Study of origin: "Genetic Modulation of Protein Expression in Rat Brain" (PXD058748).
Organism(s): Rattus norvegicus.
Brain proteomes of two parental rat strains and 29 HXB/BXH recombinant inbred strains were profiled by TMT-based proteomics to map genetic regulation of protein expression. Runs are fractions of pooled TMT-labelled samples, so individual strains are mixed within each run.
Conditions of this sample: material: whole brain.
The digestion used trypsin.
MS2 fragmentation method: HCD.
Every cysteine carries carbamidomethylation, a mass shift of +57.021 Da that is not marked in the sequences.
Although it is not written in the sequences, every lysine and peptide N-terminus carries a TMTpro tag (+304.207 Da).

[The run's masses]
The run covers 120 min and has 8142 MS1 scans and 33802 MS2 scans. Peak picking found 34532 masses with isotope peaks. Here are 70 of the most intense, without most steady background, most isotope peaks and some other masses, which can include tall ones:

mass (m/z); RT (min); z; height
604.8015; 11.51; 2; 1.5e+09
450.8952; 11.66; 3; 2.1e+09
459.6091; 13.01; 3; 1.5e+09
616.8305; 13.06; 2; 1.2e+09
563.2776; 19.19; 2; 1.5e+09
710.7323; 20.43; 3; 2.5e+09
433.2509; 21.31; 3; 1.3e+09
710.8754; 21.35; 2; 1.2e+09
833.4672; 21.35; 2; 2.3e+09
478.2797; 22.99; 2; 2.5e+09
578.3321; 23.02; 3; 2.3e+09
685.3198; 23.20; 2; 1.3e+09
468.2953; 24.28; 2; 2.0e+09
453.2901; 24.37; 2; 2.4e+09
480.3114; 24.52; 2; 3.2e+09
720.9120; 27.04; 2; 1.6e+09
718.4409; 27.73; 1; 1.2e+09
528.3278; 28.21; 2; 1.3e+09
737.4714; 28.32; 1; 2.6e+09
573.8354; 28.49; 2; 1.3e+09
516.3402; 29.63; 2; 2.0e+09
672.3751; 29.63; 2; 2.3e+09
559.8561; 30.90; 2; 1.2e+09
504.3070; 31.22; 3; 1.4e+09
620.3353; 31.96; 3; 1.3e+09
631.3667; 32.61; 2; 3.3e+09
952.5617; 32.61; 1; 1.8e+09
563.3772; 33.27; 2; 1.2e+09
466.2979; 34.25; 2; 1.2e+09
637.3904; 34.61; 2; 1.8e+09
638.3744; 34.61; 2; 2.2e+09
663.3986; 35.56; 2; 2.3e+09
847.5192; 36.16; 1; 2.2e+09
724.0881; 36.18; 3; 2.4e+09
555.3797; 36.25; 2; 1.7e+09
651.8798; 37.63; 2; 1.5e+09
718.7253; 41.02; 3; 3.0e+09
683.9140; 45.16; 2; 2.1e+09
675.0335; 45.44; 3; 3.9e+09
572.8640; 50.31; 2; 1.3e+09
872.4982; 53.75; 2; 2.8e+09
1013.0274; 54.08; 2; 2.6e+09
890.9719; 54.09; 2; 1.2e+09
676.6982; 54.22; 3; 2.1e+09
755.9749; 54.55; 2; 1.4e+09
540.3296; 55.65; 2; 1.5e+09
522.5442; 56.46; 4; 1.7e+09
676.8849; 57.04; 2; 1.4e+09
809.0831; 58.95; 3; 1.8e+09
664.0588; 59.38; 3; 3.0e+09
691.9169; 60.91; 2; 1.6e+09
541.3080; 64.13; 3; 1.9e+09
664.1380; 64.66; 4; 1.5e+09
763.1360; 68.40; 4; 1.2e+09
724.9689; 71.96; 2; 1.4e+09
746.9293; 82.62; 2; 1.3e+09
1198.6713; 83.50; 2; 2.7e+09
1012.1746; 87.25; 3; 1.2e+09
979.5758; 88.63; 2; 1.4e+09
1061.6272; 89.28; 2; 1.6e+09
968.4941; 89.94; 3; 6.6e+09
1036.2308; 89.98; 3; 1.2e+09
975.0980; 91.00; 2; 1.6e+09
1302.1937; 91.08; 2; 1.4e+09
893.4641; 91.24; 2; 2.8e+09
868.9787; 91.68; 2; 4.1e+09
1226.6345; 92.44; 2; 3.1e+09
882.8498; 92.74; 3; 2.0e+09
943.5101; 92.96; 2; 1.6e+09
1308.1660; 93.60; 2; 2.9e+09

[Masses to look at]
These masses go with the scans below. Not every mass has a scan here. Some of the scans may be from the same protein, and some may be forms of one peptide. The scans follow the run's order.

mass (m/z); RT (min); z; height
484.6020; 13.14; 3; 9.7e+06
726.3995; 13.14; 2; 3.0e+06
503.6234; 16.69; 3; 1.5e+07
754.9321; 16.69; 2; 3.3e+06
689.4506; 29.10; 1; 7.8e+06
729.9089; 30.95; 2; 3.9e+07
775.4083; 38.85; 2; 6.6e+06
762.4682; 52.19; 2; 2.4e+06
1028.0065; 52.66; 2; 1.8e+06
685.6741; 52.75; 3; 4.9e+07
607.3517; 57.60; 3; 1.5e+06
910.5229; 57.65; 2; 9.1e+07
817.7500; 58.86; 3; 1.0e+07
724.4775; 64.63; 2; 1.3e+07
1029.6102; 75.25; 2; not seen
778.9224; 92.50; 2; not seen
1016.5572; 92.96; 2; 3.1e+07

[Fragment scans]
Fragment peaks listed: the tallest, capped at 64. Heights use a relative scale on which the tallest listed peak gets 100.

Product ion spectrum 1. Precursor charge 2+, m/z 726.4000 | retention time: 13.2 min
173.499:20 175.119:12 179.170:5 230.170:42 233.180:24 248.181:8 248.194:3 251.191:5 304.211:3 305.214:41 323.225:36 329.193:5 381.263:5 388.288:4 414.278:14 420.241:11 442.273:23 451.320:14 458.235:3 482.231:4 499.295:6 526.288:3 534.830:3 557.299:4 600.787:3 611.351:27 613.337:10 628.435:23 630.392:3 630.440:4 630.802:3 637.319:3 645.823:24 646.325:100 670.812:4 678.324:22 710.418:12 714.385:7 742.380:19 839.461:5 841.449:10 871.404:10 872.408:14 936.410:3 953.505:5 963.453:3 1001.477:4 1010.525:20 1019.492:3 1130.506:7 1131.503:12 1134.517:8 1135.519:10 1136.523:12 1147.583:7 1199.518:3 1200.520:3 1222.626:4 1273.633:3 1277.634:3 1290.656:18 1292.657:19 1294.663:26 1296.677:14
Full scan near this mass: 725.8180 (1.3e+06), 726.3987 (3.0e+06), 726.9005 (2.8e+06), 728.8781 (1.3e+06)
Peptide: HGNEVCK
ID confidence: 99%
Labelled peaks: 305.214: intact tag, 414.278: a1, 442.273: b1, 451.320: y1, 499.295: b2, 611.351: y2, 613.337: b3, 710.418: y3, 714.385: a4, 742.380: b4, 839.461: y4, 841.449: b5, 953.505: y5, 1001.477: b6, 1010.525: y6

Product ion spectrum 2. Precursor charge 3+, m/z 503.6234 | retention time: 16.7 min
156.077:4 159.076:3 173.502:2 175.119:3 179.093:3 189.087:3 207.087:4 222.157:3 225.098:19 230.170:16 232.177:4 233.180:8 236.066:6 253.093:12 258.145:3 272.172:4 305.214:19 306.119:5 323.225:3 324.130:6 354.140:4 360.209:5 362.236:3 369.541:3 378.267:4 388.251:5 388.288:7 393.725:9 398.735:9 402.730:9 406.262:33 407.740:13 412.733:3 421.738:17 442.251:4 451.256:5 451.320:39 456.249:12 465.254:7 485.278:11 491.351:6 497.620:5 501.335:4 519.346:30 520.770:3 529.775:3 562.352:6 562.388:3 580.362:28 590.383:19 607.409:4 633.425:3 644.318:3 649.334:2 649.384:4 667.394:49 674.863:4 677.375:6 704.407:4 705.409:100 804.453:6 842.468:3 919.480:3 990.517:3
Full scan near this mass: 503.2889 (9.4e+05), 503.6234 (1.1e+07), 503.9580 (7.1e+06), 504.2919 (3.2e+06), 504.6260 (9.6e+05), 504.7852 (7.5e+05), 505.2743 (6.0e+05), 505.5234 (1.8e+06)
Peptide: TIADHSEK
ID confidence: 99%
Labelled peaks: 207.087: int. HS-H2O, 225.098: int. HS, 253.093: int. DH, 305.214: intact tag, 324.130: int. ADH, 354.140: int. HSE, 378.267: a1, 393.725: y4-H2O²⁺, 402.730: y4²⁺, 406.262: b1, 412.733: b5-H2O²⁺, 421.738: b5²⁺, 451.320: y1, 456.249: b6-H2O²⁺, 465.254: b6²⁺, 491.351: a2, 497.620: p-H2O³⁺, 501.335: b2-H2O, 519.346: b2, 520.770: b7-H2O²⁺, 529.775: b7²⁺, 562.352: y2-H2O, 562.388: a3, 580.362: y2, 590.383: b3, 649.384: y3-H2O, 667.394: y3, 705.409: b4, 804.453: y4, 842.468: b5, 919.480: y5, 990.517: y6

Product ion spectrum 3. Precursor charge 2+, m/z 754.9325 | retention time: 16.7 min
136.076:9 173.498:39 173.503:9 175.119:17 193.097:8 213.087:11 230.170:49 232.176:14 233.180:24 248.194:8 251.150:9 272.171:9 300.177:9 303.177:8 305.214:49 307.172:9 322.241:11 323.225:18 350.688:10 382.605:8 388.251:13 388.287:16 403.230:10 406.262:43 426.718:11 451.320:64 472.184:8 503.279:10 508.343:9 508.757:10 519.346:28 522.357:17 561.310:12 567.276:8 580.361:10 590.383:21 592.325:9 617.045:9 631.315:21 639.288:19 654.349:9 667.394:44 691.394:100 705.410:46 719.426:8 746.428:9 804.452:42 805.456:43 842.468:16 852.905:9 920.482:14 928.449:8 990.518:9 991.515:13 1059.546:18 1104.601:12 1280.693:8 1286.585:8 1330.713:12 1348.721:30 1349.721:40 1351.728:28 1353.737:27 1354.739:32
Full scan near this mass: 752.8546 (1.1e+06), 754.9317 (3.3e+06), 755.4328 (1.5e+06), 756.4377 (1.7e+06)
The same neutral mass as scan 2, at another charge and at about the same time. The peaks in common include scan 2's b3, b4, b5, y1, y2, y3, y4 and y6.
Peptide: TIADHSEK
ID confidence: 99%
Labelled peaks: 305.214: intact tag, 406.262: b1, 451.320: y1, 519.346: b2, 580.361: y2, 590.383: b3, 667.394: y3, 705.410: b4, 804.452: y4, 805.456: y4 M+1, 842.468: b5, 990.518: y6

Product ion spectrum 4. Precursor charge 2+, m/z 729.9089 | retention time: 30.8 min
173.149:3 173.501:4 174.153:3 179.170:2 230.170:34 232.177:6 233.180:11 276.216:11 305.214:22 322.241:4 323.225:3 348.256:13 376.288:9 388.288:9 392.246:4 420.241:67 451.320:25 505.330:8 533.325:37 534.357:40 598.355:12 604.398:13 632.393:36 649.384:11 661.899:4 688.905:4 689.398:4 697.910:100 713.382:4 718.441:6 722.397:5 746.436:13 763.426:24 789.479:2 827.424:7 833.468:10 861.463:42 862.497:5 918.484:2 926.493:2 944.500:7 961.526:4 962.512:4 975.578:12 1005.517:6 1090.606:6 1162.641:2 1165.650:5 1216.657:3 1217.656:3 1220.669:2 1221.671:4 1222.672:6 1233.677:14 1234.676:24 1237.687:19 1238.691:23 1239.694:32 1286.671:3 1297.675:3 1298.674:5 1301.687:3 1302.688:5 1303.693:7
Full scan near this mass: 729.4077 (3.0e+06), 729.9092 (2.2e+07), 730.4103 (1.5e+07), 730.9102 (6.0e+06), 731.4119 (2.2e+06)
Peptide: DLVNDM(ox)K
ID confidence: 99%
Labelled peaks: 305.214: intact tag, 392.246: a1, 420.241: b1, 451.320: y1, 505.330: a2, 533.325: b2, 534.357: y2-CH4SO, 598.355: y2, 604.398: a3, 632.393: b3, 649.384: y3-CH4SO, 697.910: p-CH4SO²⁺, 713.382: y3, 718.441: a4, 746.436: b4, 763.426: y4-CH4SO, 827.424: y4, 833.468: a5, 861.463: b5, 862.497: y5-CH4SO, 926.493: y5, 944.500: b6-CH4SO, 975.578: y6-CH4SO

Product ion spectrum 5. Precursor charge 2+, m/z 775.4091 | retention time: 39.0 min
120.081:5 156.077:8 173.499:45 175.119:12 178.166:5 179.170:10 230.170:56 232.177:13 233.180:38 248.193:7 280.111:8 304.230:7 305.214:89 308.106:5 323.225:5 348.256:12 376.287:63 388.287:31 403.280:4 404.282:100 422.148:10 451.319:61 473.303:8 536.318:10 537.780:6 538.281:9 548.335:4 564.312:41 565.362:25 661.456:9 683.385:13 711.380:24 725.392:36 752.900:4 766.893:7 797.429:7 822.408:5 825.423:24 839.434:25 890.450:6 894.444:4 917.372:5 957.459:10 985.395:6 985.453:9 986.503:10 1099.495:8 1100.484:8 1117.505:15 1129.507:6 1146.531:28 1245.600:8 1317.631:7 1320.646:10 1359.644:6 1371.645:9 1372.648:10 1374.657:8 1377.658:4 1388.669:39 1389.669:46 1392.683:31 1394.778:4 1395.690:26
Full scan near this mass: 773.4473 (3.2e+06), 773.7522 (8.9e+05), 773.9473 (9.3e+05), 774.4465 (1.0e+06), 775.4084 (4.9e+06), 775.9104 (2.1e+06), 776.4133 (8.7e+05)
Peptide: VCFNCNK
ID confidence: 99%
Labelled peaks: 120.081: imm. F, 280.111: int. CF-CO, 305.214: intact tag, 308.106: int. CF, 376.287: a1, 404.282: b1, 422.148: int. CFN, 451.319: y1, 536.318: a2, 548.335: y2-NH3, 564.312: b2, 565.362: y2, 683.385: a3, 711.380: b3, 725.392: y3, 766.893: p-NH3²⁺, 797.429: a4, 822.408: y4-NH3, 825.423: b4, 839.434: y4, 957.459: a5, 985.453: b5, 986.503: y5, 1099.495: b6, 1129.507: y6-NH3, 1146.531: y6

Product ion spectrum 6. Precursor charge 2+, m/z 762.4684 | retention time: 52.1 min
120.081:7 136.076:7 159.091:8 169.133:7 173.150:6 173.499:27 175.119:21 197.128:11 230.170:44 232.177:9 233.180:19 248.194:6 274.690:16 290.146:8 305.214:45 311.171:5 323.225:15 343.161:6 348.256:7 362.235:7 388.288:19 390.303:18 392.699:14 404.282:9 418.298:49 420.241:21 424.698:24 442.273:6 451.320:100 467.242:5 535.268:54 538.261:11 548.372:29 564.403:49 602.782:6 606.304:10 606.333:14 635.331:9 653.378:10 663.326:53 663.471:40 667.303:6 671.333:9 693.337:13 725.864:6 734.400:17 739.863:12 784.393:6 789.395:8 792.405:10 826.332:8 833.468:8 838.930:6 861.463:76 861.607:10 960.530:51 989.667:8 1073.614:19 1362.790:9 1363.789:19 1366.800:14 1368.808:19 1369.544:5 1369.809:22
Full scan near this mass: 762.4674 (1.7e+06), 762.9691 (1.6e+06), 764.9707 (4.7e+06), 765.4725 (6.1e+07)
Peptide: DDQVVVIK
ID confidence: 98%
Labelled peaks: 305.214: intact tag, 343.161: int. DQV, 420.241: b1, 451.320: y1, 535.268: b2, 564.403: y2, 635.331: a3, 663.326: b3, 663.471: y3, 833.468: a5, 861.463: b5, 861.607: y5, 960.530: b6, 989.667: y6, 1073.614: b7

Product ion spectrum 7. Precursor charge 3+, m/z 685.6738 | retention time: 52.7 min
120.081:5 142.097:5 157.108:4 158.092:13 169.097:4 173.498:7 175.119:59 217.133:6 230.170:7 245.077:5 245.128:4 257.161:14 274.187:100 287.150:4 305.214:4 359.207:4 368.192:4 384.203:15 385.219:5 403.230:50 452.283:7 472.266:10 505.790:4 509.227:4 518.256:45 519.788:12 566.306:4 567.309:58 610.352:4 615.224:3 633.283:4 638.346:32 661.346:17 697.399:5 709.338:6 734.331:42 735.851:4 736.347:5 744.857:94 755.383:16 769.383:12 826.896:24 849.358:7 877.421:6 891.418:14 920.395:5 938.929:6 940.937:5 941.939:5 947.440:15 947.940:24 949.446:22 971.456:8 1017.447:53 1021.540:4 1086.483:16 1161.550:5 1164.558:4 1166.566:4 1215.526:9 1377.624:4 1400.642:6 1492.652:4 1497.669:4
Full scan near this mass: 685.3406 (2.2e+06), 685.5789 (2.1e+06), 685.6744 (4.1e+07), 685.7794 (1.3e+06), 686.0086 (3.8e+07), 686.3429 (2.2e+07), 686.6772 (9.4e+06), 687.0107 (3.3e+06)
Peptide: FDAPFRPADTDDEVR
ID confidence: 99%
Labelled peaks: 120.081: imm. F, 157.108: y1-H2O, 158.092: y1-NH3, 169.097: int. AP, 175.119: y1, 217.133: int. PF-CO, 245.077: int. DE, 245.128: int. PF, 257.161: y2-NH3, 274.187: y2, 305.214: intact tag, 385.219: y3-H2O, 403.230: y3, 452.283: b1, 472.266: int. APFR, 509.227: y9²⁺, 518.256: y4, 519.788: b6²⁺, 567.309: b2, 610.352: a3, 615.224: int. PADTDD, 633.283: y5, 638.346: b3, 661.346: b9²⁺, 709.338: y12²⁺, 734.331: y6, 735.851: y13-H2O²⁺, 736.347: y13-NH3²⁺, 744.857: y13²⁺, 769.383: b11²⁺, 826.896: b12²⁺, 849.358: y7, 891.418: b13²⁺, 920.395: y8, 1017.447: y9, 1021.540: b6-NH3, 1400.642: y12-NH3

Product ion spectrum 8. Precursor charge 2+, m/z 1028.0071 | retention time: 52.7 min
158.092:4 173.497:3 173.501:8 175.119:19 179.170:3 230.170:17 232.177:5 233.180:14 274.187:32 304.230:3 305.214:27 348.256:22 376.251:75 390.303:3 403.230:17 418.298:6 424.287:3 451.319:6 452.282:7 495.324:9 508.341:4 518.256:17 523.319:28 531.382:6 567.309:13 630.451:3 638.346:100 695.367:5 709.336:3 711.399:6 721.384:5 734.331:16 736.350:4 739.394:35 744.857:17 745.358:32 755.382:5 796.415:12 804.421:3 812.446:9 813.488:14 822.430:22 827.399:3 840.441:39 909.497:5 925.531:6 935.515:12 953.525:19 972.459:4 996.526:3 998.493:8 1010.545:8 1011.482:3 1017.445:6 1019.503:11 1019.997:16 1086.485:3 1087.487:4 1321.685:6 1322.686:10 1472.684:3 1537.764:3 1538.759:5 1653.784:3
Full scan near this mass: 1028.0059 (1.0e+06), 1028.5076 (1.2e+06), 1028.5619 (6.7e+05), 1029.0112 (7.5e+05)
Same neutral mass as scan 7, at another charge and at about the same time. Shared peaks include that scan's y1, y2, y3, y4, y6, y9, y12²⁺ and y13²⁺.
Peptide: FDAPFRPADTDDEVR
ID confidence: 99%
Labelled peaks: 158.092: y1-NH3, 175.119: y1, 274.187: y2, 305.214: intact tag, 403.230: y3, 424.287: a1, 452.282: b1, 518.256: y4, 567.309: b2, 638.346: b3, 709.336: y12²⁺, 734.331: y6, 736.350: y13-NH3²⁺, 744.857: y13²⁺, 1017.445: y9, 1019.503: p-NH3²⁺, 1019.997: p-NH3²⁺ M+1, 1321.685: b9, 1537.764: b11, 1538.759: b11 M+1

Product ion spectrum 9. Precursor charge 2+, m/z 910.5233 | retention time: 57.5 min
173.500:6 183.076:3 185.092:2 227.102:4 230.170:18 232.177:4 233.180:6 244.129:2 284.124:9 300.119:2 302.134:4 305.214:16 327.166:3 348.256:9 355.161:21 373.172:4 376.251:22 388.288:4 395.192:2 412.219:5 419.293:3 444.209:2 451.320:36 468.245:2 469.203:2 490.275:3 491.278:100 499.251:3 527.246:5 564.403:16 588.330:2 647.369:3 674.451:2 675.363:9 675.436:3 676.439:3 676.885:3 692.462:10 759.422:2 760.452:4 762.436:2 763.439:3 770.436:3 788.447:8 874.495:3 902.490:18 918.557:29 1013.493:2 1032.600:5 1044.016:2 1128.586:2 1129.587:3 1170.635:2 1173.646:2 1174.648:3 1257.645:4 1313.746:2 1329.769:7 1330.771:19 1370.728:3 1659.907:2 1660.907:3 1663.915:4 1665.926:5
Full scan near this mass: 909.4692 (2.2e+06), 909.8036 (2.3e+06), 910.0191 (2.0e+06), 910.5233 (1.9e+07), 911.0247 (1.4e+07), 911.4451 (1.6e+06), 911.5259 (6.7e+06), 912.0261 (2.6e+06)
Peptide: ADPSLNPEQLK
ID confidence: 99%
Labelled peaks: 185.092: int. PS, 227.102: int. PE, 300.119: int. DPS, 305.214: intact tag, 348.256: a1, 355.161: int. PEQ, 376.251: b1, 412.219: int. PSLN, 451.320: y1, 468.245: int. PEQL, 469.203: int. NPEQ, 491.278: b2, 564.403: y2, 588.330: b3, 647.369: a4, 674.451: y3-H2O, 675.363: b4, 675.436: y3-NH3, 692.462: y3, 760.452: a5, 770.436: b5-H2O, 788.447: b5, 874.495: a6, 902.490: b6, 918.557: y5, 1032.600: y6, 1128.586: b8, 1329.769: y9

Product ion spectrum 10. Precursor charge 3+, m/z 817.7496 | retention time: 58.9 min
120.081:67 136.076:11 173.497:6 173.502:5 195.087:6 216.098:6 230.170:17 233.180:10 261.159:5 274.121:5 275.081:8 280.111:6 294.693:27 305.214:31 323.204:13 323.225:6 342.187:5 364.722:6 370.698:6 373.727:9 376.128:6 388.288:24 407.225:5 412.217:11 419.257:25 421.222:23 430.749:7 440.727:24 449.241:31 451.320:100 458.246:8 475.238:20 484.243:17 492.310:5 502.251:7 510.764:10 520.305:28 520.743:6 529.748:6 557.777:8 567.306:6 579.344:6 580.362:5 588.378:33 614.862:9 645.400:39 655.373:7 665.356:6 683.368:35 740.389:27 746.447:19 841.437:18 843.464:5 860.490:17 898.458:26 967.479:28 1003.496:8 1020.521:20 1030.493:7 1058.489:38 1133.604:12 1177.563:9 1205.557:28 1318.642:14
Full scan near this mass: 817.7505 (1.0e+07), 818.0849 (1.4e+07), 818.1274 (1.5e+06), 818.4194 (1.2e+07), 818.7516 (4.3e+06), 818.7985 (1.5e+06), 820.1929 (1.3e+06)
Peptide: NTYGTGCFLLCNTGHK
ID confidence: 99%
Labelled peaks: 120.081: imm. F, 136.076: imm. Y, 195.087: int. GH, 216.098: int. NT, 261.159: int. FL, 274.121: int. LC, 275.081: int. CN, 294.693: y2²⁺, 305.214: intact tag, 323.204: y3²⁺, 364.722: y4-H2O²⁺, 373.727: y4²⁺, 376.128: int. CNT, 419.257: b1, 430.749: y5²⁺, 451.320: y1, 492.310: a2, 502.251: y6-NH3²⁺, 510.764: y6²⁺, 520.305: b2, 567.306: y7²⁺, 588.378: y2, 645.400: y3, 655.373: a3, 665.356: b3-H2O, 683.368: b3, 740.389: b4, 746.447: y4, 841.437: b5, 843.464: y5-NH3, 860.490: y5, 898.458: b6, 1003.496: y6-NH3, 1020.521: y6, 1030.493: a7, 1058.489: b7, 1133.604: y7, 1177.563: a8, 1205.557: b8, 1318.642: b9

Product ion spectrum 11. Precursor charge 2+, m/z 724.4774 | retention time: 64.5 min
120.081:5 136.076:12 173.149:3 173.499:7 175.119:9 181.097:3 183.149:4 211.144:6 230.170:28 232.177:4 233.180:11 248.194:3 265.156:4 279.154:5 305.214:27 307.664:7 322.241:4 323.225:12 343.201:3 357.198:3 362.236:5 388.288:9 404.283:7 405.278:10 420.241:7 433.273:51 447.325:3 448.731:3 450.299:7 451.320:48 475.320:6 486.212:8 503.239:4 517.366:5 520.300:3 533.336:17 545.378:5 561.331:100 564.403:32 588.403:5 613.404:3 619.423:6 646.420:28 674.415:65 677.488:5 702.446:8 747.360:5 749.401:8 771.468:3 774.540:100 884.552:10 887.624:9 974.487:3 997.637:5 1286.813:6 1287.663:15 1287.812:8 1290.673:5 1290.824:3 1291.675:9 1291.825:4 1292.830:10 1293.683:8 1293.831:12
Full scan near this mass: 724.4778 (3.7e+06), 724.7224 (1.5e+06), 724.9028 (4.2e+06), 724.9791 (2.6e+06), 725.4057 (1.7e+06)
Peptide: QQIPILK
ID confidence: 99%
Labelled peaks: 183.149: int. IP-CO, 211.144: int. IP, 305.214: intact tag, 405.278: a1, 433.273: b1, 451.320: y1, 533.336: a2, 561.331: b2, 564.403: y2, 646.420: a3, 674.415: b3, 677.488: y3, 771.468: b4, 774.540: y4, 884.552: b5, 887.624: y5, 997.637: b6

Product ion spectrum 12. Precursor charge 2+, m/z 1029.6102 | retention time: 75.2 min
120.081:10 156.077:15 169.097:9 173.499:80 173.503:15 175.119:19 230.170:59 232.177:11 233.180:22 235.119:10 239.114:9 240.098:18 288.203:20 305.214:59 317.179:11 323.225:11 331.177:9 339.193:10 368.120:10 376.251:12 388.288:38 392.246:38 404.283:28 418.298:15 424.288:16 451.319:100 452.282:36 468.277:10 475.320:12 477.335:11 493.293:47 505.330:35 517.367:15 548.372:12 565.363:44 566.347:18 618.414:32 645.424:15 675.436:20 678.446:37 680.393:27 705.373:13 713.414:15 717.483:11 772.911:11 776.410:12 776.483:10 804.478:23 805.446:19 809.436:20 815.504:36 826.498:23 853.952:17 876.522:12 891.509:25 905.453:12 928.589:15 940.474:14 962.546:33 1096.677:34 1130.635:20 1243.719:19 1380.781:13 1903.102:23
Peptide: SLLGESAPALHLNK
ID confidence: 99%
Labelled peaks: 305.214: intact tag, 392.246: b1, 451.319: y1, 477.335: a2, 505.330: b2, 565.363: y2, 618.414: b3, 675.436: b4, 678.446: y3, 776.483: a5, 804.478: b5, 815.504: y4, 891.509: b6, 928.589: y5, 962.546: b7, 1096.677: y7, 1130.635: b9, 1243.719: b10, 1380.781: b11

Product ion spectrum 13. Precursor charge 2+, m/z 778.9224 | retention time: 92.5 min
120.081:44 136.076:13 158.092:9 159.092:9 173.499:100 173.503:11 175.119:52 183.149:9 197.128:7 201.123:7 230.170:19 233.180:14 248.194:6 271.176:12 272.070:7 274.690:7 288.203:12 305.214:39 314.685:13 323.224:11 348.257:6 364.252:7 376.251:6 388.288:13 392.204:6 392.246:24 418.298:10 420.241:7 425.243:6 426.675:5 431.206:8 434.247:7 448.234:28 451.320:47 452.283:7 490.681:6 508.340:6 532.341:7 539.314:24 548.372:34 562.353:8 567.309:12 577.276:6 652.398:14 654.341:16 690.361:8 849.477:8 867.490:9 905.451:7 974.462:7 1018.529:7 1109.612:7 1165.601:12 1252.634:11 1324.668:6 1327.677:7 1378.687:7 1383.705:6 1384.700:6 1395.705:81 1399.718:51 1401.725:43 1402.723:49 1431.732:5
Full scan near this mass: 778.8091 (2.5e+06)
Peptide: SFLQSLECLR
ID confidence: 99%
Labelled peaks: 120.081: imm. F, 158.092: y1-NH3, 175.119: y1, 271.176: y2-NH3, 288.203: y2, 305.214: intact tag, 364.252: a1, 392.246: b1, 431.206: y3-NH3, 448.234: y3, 539.314: b2, 577.276: y4, 652.398: b3, 690.361: y5, 849.477: b5-H2O, 867.490: b5, 905.451: y7, 1018.529: y8, 1109.612: b7, 1165.601: y9

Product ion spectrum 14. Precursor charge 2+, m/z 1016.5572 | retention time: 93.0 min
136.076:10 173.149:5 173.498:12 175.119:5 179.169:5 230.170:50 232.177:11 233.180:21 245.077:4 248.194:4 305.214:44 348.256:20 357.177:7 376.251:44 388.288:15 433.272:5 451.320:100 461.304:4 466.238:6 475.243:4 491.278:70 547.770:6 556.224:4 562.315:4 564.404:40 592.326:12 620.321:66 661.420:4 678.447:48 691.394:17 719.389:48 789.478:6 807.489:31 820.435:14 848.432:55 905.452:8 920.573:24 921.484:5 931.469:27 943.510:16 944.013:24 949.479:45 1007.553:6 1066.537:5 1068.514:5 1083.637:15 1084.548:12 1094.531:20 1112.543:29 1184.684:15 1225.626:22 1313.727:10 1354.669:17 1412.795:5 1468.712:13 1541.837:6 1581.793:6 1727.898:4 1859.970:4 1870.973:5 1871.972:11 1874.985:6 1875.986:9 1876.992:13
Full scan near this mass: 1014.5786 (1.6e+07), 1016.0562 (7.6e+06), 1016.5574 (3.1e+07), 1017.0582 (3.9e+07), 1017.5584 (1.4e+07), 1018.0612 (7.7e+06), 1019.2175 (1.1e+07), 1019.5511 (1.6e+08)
Peptide: ADEVETYLENLK
ID confidence: 99%
Labelled peaks: 136.076: imm. Y, 245.077: int. DE, 305.214: intact tag, 348.256: a1, 357.177: int. LEN, 376.251: b1, 451.320: y1, 491.278: b2, 564.404: y2, 592.326: a3, 620.321: b3, 661.420: y3-NH3, 678.447: y3, 691.394: a4, 719.389: b4, 789.478: y4-H2O, 807.489: y4, 820.435: a5, 848.432: b5, 920.573: y5, 921.484: a6, 931.469: b6-H2O, 949.479: b6, 1007.553: p-H2O²⁺, 1083.637: y6, 1084.548: a7, 1094.531: b7-H2O, 1112.543: b7, 1184.684: y7, 1225.626: b8, 1313.727: y8, 1354.669: b9, 1412.795: y9, 1468.712: b10, 1541.837: y10, 1581.793: b11

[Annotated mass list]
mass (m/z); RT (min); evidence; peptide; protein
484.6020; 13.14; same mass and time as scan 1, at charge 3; HGNEVCK; Agfg1
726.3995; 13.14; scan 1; HGNEVCK; Agfg1
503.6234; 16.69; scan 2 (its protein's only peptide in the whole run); TIADHSEK; Arhgap23 (rests on one peptide)
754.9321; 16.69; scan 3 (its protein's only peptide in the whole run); TIADHSEK; Arhgap23 (rests on one peptide)
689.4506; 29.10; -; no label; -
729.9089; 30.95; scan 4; DLVNDM(ox)K; Anxa5
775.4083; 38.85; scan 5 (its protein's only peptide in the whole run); VCFNCNK; Zfyve1 (rests on one peptide)
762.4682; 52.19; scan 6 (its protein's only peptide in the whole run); DDQVVVIK; Aptx (rests on one peptide)
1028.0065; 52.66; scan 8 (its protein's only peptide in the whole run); FDAPFRPADTDDEVR; Grm2 (rests on one peptide)
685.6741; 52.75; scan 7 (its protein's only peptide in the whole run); FDAPFRPADTDDEVR; Grm2 (rests on one peptide)
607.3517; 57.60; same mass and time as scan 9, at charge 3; ADPSLNPEQLK; Pacsin2
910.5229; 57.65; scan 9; ADPSLNPEQLK; Pacsin2
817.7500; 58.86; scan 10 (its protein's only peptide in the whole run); NTYGTGCFLLCNTGHK; Gk (rests on one peptide)
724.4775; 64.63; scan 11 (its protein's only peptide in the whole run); QQIPILK; Nit2 (rests on one peptide)
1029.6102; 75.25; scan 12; SLLGESAPALHLNK; Agfg1
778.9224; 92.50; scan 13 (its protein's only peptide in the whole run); SFLQSLECLR; Ag2 (rests on one peptide)
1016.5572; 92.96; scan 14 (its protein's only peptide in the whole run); ADEVETYLENLK; Tmem87a (rests on one peptide)

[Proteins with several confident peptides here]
- Scans 1 and 12: 2 peptides of Arf-GAP domain and FG repeat-containing protein 1 (Agfg1, Q4KLH5). These scans cover residues 84-90 and 162-175 of its 561 residues.